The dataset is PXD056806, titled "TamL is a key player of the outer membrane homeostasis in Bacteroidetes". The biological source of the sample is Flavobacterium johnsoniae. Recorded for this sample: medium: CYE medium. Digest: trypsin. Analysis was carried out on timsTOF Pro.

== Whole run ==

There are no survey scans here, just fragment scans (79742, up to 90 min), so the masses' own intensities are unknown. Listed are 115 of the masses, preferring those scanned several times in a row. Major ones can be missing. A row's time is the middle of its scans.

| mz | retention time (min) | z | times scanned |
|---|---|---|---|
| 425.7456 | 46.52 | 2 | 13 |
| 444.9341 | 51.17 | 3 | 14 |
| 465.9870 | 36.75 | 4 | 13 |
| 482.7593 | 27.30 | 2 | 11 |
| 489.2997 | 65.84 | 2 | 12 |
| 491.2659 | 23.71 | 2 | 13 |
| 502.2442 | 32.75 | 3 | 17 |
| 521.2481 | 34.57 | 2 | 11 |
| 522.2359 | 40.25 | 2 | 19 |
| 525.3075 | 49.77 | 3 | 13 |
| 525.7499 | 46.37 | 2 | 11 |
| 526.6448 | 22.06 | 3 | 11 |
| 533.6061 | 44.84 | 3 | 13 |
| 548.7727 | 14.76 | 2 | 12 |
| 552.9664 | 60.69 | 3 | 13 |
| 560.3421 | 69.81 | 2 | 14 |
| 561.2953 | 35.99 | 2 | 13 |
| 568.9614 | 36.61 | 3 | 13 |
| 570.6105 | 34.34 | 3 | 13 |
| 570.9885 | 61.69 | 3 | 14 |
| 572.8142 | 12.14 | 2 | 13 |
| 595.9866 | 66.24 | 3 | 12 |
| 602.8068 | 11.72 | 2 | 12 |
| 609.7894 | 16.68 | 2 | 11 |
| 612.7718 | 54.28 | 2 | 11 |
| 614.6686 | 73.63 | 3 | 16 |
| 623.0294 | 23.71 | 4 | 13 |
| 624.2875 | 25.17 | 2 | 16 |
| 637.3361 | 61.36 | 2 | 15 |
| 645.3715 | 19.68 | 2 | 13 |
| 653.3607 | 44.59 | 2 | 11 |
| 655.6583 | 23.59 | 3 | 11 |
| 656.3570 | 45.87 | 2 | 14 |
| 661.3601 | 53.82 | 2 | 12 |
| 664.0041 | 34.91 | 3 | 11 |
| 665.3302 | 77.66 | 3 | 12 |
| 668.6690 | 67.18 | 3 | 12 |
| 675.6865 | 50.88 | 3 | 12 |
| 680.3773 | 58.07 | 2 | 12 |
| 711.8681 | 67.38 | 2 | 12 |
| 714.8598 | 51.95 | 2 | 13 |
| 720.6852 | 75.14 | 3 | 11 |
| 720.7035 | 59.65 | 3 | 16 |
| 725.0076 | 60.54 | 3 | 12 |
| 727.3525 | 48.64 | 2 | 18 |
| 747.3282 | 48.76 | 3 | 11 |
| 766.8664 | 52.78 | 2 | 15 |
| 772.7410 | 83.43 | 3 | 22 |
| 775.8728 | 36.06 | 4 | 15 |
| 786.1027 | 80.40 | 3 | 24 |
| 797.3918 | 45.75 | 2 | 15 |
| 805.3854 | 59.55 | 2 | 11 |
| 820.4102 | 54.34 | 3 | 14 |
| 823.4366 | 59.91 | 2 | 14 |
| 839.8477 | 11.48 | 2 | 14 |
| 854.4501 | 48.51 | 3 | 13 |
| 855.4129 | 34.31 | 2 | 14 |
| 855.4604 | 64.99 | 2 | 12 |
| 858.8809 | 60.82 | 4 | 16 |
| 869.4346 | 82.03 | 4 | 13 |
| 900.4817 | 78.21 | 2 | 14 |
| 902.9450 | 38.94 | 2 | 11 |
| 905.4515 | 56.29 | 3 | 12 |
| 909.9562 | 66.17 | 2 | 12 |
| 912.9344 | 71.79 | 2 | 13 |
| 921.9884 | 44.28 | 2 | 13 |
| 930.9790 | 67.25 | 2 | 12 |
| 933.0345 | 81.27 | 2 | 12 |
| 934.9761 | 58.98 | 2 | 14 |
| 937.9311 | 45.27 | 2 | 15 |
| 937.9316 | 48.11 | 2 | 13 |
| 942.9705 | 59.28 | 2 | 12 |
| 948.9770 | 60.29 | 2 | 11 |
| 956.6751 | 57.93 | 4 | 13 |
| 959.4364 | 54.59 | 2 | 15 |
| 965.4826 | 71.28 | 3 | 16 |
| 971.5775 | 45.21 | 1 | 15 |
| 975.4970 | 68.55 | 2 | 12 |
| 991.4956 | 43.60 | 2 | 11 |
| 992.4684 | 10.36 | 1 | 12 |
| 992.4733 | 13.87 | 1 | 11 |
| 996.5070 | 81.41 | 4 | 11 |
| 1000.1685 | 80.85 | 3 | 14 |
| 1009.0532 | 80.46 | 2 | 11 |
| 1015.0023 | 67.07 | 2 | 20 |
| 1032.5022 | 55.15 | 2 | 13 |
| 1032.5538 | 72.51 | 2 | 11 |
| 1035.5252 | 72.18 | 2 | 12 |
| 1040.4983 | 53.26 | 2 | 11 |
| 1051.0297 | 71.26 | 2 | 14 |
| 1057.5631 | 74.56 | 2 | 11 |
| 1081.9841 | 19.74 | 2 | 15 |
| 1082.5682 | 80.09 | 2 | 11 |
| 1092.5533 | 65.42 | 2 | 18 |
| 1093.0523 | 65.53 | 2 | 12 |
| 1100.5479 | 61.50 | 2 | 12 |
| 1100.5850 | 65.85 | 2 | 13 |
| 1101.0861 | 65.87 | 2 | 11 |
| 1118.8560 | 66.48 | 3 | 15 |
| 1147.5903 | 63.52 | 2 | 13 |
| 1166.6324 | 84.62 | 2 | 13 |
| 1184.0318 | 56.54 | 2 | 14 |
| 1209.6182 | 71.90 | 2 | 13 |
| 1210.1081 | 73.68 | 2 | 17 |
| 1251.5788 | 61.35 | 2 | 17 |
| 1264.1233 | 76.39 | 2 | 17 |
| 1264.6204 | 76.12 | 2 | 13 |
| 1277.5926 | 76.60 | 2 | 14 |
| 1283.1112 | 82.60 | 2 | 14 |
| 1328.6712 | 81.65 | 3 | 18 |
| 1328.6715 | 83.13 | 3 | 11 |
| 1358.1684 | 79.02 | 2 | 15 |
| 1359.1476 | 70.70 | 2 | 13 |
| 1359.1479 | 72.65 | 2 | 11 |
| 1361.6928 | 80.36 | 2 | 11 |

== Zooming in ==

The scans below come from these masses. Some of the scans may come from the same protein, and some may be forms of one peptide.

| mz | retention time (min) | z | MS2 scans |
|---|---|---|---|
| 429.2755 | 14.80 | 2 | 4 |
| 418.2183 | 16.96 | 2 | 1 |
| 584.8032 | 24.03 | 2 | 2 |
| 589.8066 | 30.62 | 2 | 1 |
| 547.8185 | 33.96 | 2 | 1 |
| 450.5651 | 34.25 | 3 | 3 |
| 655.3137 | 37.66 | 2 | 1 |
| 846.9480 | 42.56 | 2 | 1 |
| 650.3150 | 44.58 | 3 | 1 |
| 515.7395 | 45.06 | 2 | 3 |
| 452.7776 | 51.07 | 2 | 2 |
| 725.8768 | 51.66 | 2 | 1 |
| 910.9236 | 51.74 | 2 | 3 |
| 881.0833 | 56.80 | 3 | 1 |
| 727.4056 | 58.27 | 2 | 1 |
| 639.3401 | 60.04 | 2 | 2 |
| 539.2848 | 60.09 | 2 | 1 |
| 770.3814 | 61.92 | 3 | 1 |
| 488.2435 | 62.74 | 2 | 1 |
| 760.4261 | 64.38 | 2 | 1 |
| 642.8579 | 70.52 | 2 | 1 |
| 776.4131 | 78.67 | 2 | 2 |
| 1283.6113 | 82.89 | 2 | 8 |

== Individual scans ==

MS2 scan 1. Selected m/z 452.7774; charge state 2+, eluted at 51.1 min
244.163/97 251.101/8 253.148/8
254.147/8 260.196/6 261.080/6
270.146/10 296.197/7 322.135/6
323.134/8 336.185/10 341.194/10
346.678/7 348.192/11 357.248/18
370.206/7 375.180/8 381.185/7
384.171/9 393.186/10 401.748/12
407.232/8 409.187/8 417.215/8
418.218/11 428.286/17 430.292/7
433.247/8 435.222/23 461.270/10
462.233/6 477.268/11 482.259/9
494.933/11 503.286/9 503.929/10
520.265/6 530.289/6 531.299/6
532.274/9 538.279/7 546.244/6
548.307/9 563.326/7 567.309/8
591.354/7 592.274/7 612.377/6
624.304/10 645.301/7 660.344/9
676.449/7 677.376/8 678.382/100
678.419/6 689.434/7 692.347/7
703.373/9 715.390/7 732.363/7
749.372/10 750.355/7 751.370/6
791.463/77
Putative peptide: ILSYALPK (prob. 99%)
Interpreted peaks: 678.382 is y6, 244.163 is y2, 791.463 is y7, 435.222 is int(LSYA), 357.248 is y3, 428.286 is y4, 348.192 is int(YAL), 477.268 is b4, 548.307 is b5, 251.101 is int(SY), 296.197 is b3-18, 591.354 is y5, 530.289 is b5-18
Likely co-fragmented peptide: SKPHLNIGTIGHVDHGK (4+), giving 341.194 is y3, 563.326 is b5, 677.376 is b6, 692.347 is y6, 749.372 is y7

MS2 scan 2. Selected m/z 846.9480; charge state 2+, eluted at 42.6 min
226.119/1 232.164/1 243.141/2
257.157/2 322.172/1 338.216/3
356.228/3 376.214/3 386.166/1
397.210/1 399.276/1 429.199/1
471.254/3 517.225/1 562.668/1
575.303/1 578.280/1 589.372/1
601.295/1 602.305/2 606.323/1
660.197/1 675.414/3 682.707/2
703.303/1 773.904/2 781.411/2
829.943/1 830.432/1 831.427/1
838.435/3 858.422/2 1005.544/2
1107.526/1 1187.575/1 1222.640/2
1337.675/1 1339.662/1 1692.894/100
Putative peptide: NKIDFASQNSVLTQK (prob. 90%)
Interpreted peaks: 1692.894 is p, 356.228 is b3, 838.435 is p-17(2+), 675.414 is y6, 376.214 is y3, 338.216 is b3-18, 471.254 is b4, 1222.640 is y11, 781.411 is y14-17(2+), 243.141 is b2, 773.904 is b14(2+), 1187.575 is b11-17, 226.119 is b2-17, 601.295 is b5-17, 1337.675 is y12

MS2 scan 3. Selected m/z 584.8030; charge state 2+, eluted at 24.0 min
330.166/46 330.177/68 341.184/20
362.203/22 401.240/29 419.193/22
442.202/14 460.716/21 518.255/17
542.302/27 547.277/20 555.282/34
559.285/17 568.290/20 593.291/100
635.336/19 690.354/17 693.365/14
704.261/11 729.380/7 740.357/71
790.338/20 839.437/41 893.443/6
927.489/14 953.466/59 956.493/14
Putative peptide: SKNVFGPYEK (prob. 99%)
Interpreted peaks: 593.291 is y5, 740.357 is y6, 330.177 is b3, 953.466 is y8, 839.437 is y7, 518.255 is y4-18, 559.285 is b5-17, 893.443 is b8

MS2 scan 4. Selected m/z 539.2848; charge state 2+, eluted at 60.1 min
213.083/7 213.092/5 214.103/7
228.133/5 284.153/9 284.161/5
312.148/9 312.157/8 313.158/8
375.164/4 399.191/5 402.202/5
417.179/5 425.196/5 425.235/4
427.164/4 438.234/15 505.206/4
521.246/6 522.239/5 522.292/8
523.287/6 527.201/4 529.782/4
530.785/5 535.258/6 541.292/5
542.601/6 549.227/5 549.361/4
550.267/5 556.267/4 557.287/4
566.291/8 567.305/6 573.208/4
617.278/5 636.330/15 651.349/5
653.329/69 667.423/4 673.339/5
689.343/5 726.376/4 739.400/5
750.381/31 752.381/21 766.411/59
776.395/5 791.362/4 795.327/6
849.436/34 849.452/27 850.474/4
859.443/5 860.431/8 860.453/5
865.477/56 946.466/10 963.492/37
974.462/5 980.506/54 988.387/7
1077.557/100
Putative peptide: PDVLSQAGYK (prob. 99%)
Interpreted peaks: 1077.557 is p, 653.329 is y6, 766.411 is y7, 865.477 is y8, 980.506 is y9, 963.492 is y9-17, 750.381 is b8-18, 438.234 is y4, 312.157 is b3, 566.291 is y5, 213.083 is b2, 284.161 is a3, 425.235 is b4

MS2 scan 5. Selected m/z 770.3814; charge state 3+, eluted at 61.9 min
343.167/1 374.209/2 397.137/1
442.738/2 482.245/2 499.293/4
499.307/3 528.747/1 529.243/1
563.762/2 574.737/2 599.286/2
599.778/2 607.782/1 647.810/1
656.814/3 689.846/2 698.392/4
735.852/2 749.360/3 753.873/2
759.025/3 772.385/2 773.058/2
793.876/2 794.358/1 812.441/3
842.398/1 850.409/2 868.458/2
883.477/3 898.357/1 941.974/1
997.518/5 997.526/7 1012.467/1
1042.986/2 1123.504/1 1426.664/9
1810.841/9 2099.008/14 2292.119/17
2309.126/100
Putative peptide: PIYDSNLHDASVNANAQPNIR (prob. 90%)
Interpreted peaks: 2309.126 is p, 2099.008 is y19, 1810.841 is b17, 1426.664 is b13, 997.518 is y9, 698.392 is y6, 499.293 is y4, 656.814 is b12(2+), 812.441 is y7, 749.360 is b14(2+), 883.477 is y8, 374.209 is b3, 563.762 is b10(2+), 753.873 is y14(2+), 647.810 is b12-18(2+)

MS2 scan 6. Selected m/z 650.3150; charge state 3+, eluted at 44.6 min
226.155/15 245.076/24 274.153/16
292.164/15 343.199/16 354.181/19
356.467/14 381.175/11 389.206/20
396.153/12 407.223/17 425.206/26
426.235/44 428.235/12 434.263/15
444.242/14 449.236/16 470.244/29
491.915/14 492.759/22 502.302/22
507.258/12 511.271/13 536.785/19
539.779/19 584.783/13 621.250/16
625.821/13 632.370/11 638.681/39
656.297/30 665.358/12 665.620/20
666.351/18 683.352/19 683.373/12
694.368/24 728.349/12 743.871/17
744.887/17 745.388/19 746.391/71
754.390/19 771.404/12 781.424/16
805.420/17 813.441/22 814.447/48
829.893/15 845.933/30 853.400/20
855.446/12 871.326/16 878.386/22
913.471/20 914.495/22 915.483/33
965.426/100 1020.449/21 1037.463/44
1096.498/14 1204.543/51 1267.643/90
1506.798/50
Putative peptide: KYPIENPAASDEFNEPK (prob. 90%)
Interpreted peaks: 965.426 is y8, 1204.543 is y11, 492.759 is b9(2+), 878.386 is y7, 502.302 is b4, 853.400 is b15(2+), 913.471 is b8, 745.388 is b6, 274.153 is b2-18, 226.155 is y2-18, 292.164 is b2, 584.783 is b11-18(2+), 728.349 is b6-17

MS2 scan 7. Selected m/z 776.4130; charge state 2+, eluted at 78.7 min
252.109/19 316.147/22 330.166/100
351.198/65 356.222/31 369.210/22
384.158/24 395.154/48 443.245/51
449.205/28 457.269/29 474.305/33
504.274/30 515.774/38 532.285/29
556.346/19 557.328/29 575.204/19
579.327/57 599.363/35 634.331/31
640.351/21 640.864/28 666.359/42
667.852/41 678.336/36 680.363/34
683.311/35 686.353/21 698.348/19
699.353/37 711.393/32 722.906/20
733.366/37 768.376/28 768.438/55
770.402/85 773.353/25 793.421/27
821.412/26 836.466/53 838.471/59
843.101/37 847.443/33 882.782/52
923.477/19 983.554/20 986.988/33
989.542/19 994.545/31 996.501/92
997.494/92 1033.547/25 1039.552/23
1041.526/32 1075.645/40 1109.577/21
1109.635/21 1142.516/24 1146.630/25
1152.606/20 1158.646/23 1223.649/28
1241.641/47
Putative peptide: TVELLC[Carbamidomethyl]GLSFVTGR (prob. 90%)
Interpreted peaks: 330.166 is b3, 996.501 is y9, 579.327 is y5, 836.466 is y8, 443.245 is b4, 666.359 is y6, 667.852 is y12-17(2+), 356.222 is int(ELL), 1109.577 is y10, 698.348 is b6-18

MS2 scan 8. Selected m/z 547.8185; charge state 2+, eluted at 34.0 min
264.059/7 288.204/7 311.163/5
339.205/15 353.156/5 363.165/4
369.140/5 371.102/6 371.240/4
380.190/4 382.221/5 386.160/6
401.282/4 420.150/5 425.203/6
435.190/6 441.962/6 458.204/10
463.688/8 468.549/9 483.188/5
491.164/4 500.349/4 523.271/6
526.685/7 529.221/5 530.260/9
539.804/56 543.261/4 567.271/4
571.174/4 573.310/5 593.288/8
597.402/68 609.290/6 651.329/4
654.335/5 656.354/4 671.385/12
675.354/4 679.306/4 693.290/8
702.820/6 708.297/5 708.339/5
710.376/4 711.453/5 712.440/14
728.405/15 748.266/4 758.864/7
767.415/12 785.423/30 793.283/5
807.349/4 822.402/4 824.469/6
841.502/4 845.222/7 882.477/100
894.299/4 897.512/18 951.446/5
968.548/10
Putative peptide: VIPGGVNSPVR (prob. 99%)
Interpreted peaks: 882.477 is y9, 785.423 is y8, 728.405 is y7, 671.385 is y6, 767.415 is y8-18, 371.240 is y3

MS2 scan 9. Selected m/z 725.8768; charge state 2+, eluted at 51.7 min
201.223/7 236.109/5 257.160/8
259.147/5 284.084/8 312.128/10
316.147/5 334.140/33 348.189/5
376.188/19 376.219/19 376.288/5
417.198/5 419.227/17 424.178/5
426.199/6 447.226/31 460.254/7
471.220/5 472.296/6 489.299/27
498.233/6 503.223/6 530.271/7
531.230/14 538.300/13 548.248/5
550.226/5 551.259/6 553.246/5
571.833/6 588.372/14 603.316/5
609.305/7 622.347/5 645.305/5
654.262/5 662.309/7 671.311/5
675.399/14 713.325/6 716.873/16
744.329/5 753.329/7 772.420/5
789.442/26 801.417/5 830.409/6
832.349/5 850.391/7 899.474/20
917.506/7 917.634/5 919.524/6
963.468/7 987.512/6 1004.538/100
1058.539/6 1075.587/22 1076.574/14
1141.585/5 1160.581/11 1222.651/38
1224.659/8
Against scan 2, this peptide measures about 242.14 Da lighter. The peaks in common include scan 2's y3, y6 and y11.
Putative peptide: IDFASQNSVLTQK (prob. 99%)
Interpreted peaks: 1004.538 is y9, 1222.651 is y11, 334.140 is int(DFA), 447.226 is b4, 489.299 is y4, 789.442 is y7, 1075.587 is y10, 376.188 is b3, 376.219 is y3, 419.227 is a4, 716.873 is p-18(2+), 588.372 is y5, 675.399 is y6, 538.300 is y10(2+), 257.160 is y2-18, 917.506 is y8, 662.309 is b6, 987.512 is y9-17, 1058.539 is y10-17, 772.420 is y7-17, 348.189 is a3, 603.316 is y11-17(2+)

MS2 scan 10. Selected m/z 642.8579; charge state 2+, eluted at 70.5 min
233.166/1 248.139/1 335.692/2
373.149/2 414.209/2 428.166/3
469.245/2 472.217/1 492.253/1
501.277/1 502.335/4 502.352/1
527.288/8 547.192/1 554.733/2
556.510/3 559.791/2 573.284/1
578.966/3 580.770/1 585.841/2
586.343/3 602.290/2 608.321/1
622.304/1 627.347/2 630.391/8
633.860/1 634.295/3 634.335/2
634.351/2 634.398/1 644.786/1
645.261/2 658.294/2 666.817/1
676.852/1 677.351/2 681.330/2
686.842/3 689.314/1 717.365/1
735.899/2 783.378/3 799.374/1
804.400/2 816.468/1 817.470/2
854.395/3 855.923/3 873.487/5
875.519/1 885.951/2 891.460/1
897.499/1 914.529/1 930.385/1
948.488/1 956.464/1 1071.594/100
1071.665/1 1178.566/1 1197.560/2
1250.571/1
Putative peptide: GGVPTGWQTILR (prob. 99%)
Interpreted peaks: 1071.594 is y9, 630.391 is y5, 527.288 is y9-18(2+), 873.487 is y7, 502.335 is y4, 586.343 is y10(2+) M+1, 783.378 is b8, 585.841 is y10(2+), 469.245 is b6, 634.351 is p-17(2+), 633.860 is p-18(2+), 816.468 is y6

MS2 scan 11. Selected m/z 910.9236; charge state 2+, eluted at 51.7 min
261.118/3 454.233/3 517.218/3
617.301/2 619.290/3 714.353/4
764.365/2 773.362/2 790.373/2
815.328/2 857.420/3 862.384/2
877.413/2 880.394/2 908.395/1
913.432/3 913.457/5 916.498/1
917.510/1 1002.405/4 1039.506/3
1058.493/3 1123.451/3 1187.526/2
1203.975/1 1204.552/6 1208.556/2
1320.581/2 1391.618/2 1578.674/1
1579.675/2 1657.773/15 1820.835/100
Putative peptide: YPIENPAASDEFNEPK (prob. 90%)
Interpreted peaks: 1820.835 is p, 1657.773 is y15, 1204.552 is y11, 714.353 is b6, 261.118 is b2, 1058.493 is b10, 1187.526 is b11, 617.301 is b5

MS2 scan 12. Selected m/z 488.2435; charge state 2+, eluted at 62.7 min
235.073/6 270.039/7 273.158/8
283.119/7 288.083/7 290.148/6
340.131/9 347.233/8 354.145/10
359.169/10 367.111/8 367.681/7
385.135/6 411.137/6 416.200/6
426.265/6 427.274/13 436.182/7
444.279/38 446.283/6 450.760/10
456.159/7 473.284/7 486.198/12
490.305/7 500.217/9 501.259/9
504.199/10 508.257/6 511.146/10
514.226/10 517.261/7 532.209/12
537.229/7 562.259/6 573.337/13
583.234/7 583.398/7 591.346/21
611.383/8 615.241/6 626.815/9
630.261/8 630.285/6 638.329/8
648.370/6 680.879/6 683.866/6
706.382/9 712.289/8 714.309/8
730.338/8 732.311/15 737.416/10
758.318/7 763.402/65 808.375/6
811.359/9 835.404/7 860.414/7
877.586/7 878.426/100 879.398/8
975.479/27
Putative peptide: PDGDFPTVK (prob. 99%)
Interpreted peaks: 878.426 is y8, 763.402 is y7, 444.279 is y4, 975.479 is p, 591.346 is y5, 573.337 is y5-18, 532.209 is b5, 811.359 is b8-18, 706.382 is y6, 712.289 is b7-18, 347.233 is y3, 288.083 is int(DGD), 860.414 is y8-18, 385.135 is b4, 426.265 is y4-18

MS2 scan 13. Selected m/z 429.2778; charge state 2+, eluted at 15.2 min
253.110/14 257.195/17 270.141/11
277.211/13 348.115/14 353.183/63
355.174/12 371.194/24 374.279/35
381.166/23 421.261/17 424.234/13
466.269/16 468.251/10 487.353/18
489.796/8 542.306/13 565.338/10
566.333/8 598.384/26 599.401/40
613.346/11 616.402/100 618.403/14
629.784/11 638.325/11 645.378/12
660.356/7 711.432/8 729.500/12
Putative peptide: QLEIVKK (prob. 95%)
Interpreted peaks: 616.402 is y5, 353.183 is b3-18, 374.279 is y3, 598.384 is y5-18, 371.194 is b3, 487.353 is y4, 257.195 is y2-18, 466.269 is b4-18, 729.500 is y6, 565.338 is b5-18, 711.432 is b6

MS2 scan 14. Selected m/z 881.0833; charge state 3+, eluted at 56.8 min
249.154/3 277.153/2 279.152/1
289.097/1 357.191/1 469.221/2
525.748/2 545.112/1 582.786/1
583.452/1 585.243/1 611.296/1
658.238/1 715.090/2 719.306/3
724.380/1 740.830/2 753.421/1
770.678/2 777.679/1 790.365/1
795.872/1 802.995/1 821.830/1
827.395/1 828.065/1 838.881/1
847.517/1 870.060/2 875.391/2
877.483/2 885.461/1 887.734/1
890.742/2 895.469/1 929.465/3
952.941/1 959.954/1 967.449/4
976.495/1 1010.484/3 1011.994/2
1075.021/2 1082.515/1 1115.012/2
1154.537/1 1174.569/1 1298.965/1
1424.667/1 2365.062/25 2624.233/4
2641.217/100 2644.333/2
Putative peptide: YLGC[Carbamidomethyl]QC[Carbamidomethyl]GIVLTASHNPPEYNGYK (prob. 60%); or something unlisted (prob. 40%)
Interpreted peaks: 2641.217 is p, 2365.062 is y21, 967.449 is y8, 1010.484 is y18(2+), 875.391 is p-17(3+), 277.153 is b2, 1154.537 is y20(2+), 795.872 is y14(2+)

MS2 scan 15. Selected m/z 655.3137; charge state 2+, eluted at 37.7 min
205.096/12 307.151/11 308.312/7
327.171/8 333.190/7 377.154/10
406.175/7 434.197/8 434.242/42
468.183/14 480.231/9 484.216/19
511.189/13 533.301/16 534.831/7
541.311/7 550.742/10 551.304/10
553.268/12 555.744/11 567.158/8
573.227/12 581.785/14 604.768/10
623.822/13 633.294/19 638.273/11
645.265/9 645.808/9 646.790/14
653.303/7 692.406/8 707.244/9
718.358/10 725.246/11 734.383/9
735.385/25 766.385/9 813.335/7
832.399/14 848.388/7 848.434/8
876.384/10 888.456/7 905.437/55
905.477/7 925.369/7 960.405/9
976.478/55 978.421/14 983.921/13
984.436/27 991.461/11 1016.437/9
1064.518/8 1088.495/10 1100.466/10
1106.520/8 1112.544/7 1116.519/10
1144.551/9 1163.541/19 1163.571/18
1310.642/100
Putative peptide: FGEAGNNSVTWK (prob. 99%)
Interpreted peaks: 905.437 is y8, 976.478 is y9, 434.242 is y3, 533.301 is y4, 646.790 is p-17(2+), 581.785 is y11(2+), 205.096 is b2, 553.268 is y10(2+), 876.384 is b9, 1088.495 is y10-17, 480.231 is y9-17(2+), 734.383 is y6, 960.405 is b10-17, 1144.551 is y11-18, 848.434 is y7, 333.190 is y2, 848.388 is a9

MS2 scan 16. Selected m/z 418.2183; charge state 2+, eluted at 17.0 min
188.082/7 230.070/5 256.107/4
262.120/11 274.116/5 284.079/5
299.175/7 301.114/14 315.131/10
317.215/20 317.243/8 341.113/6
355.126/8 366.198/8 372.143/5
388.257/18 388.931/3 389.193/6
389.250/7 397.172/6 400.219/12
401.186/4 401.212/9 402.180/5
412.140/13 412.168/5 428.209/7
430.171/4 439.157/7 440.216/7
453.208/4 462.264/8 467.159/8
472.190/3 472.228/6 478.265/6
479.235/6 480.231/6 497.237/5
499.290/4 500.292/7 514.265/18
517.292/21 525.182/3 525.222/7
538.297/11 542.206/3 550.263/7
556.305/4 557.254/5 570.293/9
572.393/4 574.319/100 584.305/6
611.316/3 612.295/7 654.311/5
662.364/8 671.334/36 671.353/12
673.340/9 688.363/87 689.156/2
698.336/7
Putative peptide: FNGEAGLK (prob. 99%)
Interpreted peaks: 574.319 is y6, 688.363 is y7, 671.334 is y7-17, 517.292 is y5, 317.215 is y3, 388.257 is y4, 301.114 is int(NGE), 262.120 is b2, 315.131 is int(GEAG), 499.290 is y5-18, 430.171 is b4-18, 556.305 is y6-18

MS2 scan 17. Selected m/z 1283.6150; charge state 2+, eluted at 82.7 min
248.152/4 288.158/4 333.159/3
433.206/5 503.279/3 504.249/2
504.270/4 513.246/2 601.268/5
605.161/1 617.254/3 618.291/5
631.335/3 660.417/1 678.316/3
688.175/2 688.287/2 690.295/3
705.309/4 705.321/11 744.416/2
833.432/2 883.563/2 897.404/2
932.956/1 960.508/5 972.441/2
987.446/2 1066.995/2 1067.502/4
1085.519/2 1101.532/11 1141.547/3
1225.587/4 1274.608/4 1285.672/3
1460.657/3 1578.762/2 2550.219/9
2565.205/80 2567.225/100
Putative peptide: unknown
Seems to contain ions of: DGIFANSPWIDENFNTIQAWAR (2+), giving 433.206 is b4, 504.249 is b5, 618.291 is b6, 631.335 is y5, 705.321 is b7, 744.416 is y6, 1101.532 is b10

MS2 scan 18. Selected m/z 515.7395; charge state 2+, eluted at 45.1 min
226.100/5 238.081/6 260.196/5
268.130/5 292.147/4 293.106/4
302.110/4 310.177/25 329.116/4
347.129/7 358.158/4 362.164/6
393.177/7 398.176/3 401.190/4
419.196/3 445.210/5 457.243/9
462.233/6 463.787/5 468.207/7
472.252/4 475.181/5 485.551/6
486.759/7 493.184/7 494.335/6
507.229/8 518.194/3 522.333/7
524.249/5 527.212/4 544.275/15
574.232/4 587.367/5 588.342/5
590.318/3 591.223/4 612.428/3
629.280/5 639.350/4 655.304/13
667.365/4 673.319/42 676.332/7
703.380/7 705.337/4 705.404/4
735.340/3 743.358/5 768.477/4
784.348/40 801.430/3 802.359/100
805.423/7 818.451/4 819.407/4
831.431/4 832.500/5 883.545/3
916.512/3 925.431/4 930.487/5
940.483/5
Putative peptide: DLEESFYK (prob. 99%)
Interpreted peaks: 802.359 is y6, 673.319 is y5, 784.348 is y6-18, 310.177 is y2, 544.275 is y4, 655.304 is y5-18, 457.243 is y3, 507.229 is p-17(2+), 393.177 is y6-17(2+), 358.158 is b3, 527.212 is int(ESFY), 574.232 is b5

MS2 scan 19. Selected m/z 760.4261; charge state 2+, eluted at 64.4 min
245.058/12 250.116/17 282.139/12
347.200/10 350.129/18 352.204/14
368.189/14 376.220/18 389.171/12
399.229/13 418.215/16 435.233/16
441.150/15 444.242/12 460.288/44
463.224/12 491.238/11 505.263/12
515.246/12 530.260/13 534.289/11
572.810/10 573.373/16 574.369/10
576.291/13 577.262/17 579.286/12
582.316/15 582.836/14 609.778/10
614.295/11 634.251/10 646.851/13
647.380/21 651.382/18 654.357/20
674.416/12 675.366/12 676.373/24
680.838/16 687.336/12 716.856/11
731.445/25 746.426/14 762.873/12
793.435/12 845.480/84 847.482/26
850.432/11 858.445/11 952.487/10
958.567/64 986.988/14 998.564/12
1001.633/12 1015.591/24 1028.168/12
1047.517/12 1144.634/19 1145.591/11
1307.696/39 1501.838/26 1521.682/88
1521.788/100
Putative peptide: IVYEGLNGTILTAR (prob. 50%); or IVYEGLNGTIITAR (prob. 50%)
I/L variants: identical fragment masses.
Interpreted peaks (first sequence): 845.480 is y8, 958.567 is y9, 460.288 is y4, 1307.696 is y12, 731.445 is y7, 1015.591 is y10, 647.380 is a6, 654.357 is y12(2+), 1144.634 is y11, 376.220 is b3, 573.373 is y5, 674.416 is y6, 675.366 is b6, 998.564 is y10-17, 505.263 is b4, 347.200 is y3, 572.810 is y11(2+)

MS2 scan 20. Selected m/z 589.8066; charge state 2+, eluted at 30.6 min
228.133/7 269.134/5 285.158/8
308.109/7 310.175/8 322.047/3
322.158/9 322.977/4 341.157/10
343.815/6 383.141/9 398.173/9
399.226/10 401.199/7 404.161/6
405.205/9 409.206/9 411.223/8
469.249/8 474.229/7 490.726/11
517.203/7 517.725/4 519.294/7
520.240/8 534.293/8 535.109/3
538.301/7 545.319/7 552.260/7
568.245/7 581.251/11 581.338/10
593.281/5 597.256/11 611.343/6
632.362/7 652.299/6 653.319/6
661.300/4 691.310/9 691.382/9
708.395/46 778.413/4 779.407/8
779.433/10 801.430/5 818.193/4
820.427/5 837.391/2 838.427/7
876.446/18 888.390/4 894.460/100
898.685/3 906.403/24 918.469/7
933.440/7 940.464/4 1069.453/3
Putative peptide: NGIGEPVTTYK (prob. 99%)
Interpreted peaks: 894.460 is y8, 708.395 is y6, 876.446 is y8-18, 399.226 is int(PVTT), 285.158 is b3, 310.175 is y2, 411.223 is y3, 228.133 is int(GIG), 611.343 is y5

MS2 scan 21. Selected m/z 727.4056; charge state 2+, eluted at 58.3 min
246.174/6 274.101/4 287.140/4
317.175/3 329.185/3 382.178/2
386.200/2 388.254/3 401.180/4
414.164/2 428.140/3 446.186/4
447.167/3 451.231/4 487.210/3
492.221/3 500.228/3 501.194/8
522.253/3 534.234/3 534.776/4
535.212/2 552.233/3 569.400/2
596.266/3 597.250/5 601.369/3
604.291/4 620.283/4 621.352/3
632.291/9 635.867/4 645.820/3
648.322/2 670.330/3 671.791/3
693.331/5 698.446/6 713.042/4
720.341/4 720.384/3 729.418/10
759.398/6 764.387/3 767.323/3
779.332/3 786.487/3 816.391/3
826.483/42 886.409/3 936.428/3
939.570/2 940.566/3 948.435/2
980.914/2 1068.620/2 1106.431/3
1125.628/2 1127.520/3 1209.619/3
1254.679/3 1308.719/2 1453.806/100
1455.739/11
Putative peptide: KAEGPWSEPLLVK (prob. 90%)
Interpreted peaks: 1453.806 is p, 698.446 is y6, 329.185 is b3, 1254.679 is y11, 386.200 is b4, 1125.628 is y10, 569.400 is y5, 1068.620 is y9

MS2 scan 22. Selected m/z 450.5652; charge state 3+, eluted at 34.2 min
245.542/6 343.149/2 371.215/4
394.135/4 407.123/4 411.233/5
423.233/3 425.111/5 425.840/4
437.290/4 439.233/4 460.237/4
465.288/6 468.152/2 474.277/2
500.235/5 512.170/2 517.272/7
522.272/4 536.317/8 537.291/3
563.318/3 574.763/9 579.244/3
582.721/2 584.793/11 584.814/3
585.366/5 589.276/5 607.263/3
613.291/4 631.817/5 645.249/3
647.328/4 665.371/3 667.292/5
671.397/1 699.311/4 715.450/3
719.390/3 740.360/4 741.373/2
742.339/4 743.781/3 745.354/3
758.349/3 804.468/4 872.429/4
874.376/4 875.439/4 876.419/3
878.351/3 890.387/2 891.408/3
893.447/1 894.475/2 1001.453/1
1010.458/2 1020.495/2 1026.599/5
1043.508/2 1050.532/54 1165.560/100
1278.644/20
Putative peptide: ALDNDREIFTR (prob. 99%)
Interpreted peaks: 1165.560 is y9, 1050.532 is y8, 1278.644 is y10, 574.763 is y9-17(2+), 536.317 is y4, 411.233 is y6(2+), 460.237 is y7-17(2+), 423.233 is y3, 665.371 is y5

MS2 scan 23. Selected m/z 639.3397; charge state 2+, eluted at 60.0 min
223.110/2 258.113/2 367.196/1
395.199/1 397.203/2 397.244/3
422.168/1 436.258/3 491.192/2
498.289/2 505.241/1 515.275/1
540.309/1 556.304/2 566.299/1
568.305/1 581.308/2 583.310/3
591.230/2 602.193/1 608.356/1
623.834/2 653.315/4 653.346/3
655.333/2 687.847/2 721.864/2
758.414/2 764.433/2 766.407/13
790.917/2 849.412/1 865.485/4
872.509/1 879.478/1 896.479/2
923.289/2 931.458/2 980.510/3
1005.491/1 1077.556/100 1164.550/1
Compared with scan 4, the neutral mass is about 200.11 Da heavier. The peaks in common include scan 4's y5, y6, y7, y8 and y9.
Putative peptide: SIPDVLSQAGYK (prob. 99%)
Interpreted peaks: 1077.556 is y10, 766.407 is y7, 653.315 is y6, 865.485 is y8, 980.510 is y9, 367.196 is y3, 395.199 is b4-18, 566.299 is y5

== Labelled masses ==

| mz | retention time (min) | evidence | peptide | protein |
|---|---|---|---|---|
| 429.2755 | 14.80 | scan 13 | QLEIVKK | Outer membrane efflux protein (A5FBD6) |
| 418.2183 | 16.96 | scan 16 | FNGEAGLK | Lipid A deacylase LpxR family protein (A0A1M5TH62) |
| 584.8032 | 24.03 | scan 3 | SKNVFGPYEK | Candidate beta-xylosidase/alpha-L-arabinofuranosidase Glycoside hydrolase family 43 (A5FC13) |
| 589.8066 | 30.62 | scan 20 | NGIGEPVTTYK | Candidate beta-xylosidase/alpha-L-arabinofuranosidase Glycoside hydrolase family 43 (A5FC13) |
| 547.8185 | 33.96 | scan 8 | VIPGGVNSPVR | hemL |
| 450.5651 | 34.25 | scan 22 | ALDNDREIFTR | hemL |
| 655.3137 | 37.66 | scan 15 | FGEAGNNSVTWK | Choloylglycine hydrolase peptidase family C59 (A5FG24) |
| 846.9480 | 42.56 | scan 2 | NKIDFASQNSVLTQK | Outer membrane efflux protein (A5FBD6) |
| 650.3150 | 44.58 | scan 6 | KYPIENPAASDEFNEPK | Candidate beta-xylosidase/alpha-L-arabinofuranosidase Glycoside hydrolase family 43 (A5FC13) |
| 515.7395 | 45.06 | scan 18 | DLEESFYK | Phosphomannomutase (A0A1M5KJH4) |
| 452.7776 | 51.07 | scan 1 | ILSYALPK | Candidate beta-xylosidase/alpha-L-arabinofuranosidase Glycoside hydrolase family 43 (A5FC13) |
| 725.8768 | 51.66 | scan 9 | IDFASQNSVLTQK | Outer membrane efflux protein (A5FBD6) |
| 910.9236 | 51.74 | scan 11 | YPIENPAASDEFNEPK | Candidate beta-xylosidase/alpha-L-arabinofuranosidase Glycoside hydrolase family 43 (A5FC13) |
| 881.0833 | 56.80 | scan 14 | YLGC[Carbamidomethyl]QC[Carbamidomethyl]GIVLTASHNPPEYNGYK (uncertain) | Phosphomannomutase (A0A1M5KJH4), if the peptide is right |
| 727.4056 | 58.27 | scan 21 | KAEGPWSEPLLVK | Candidate beta-xylosidase/alpha-L-arabinofuranosidase Glycoside hydrolase family 43 (A5FC13) |
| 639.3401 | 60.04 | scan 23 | SIPDVLSQAGYK | Phosphomannomutase (A0A1M5KJH4) |
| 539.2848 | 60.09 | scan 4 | PDVLSQAGYK | Phosphomannomutase (A0A1M5KJH4) |
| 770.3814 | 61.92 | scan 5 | PIYDSNLHDASVNANAQPNIR | Lipid A deacylase LpxR family protein (A0A1M5TH62) |
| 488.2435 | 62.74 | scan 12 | PDGDFPTVK | Phosphomannomutase (A0A1M5KJH4) |
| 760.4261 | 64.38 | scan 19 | IVYEGLNGTILTAR (I or L uncertain) | Choloylglycine hydrolase peptidase family C59 (A5FG24) |
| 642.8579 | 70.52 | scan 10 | GGVPTGWQTILR | Candidate beta-xylosidase/alpha-L-arabinofuranosidase Glycoside hydrolase family 43 (A5FC13) |
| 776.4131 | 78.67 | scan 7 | TVELLC[Carbamidomethyl]GLSFVTGR | DoxX protein (A0A1M7CE43) |
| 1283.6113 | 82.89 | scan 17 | no label | - |

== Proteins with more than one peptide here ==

- Scans 1, 3, 6, 10, 11, 20 and 21: 7 peptides of Candidate beta-xylosidase/alpha-L-arabinofuranosidase Glycoside hydrolase family 43 (Fjoh_4249, A5FC13). These scans cover residues 80-87, 133-145, 228-249, 312-322 and 329-345 of its 532 residues.
- Scans 2, 9 and 13: 3 peptides of Outer membrane efflux protein (Fjoh_4485, A5FBD6). These scans cover residues 109-123 and 149-155 of its 417 residues.
- Scans 4, 12, 18 and 23: 4 peptides of Phosphomannomutase (SAMN05444388_10393, A0A1M5KJH4). These scans cover residues 37-44, 242-253 and 264-272 of its 575 residues. Scan 14 may belong here too.
- Scans 5 and 16: 2 peptides of Lipid A deacylase LpxR family protein (SAMN05444388_111132, A0A1M5TH62). These scans cover residues 211-231 and 270-277 of its 319 residues.
- Scans 8 and 22: 2 peptides of Glutamate-1-semialdehyde 2,1-aminomutase (hemL, A5FIM3). These scans cover residues 16-26 and 316-326 of its 428 residues.
- Scans 15 and 19: 2 peptides of Choloylglycine hydrolase peptidase family C59 (Fjoh_2831, A5FG24). These scans cover residues 28-41 and 63-74 of its 350 residues.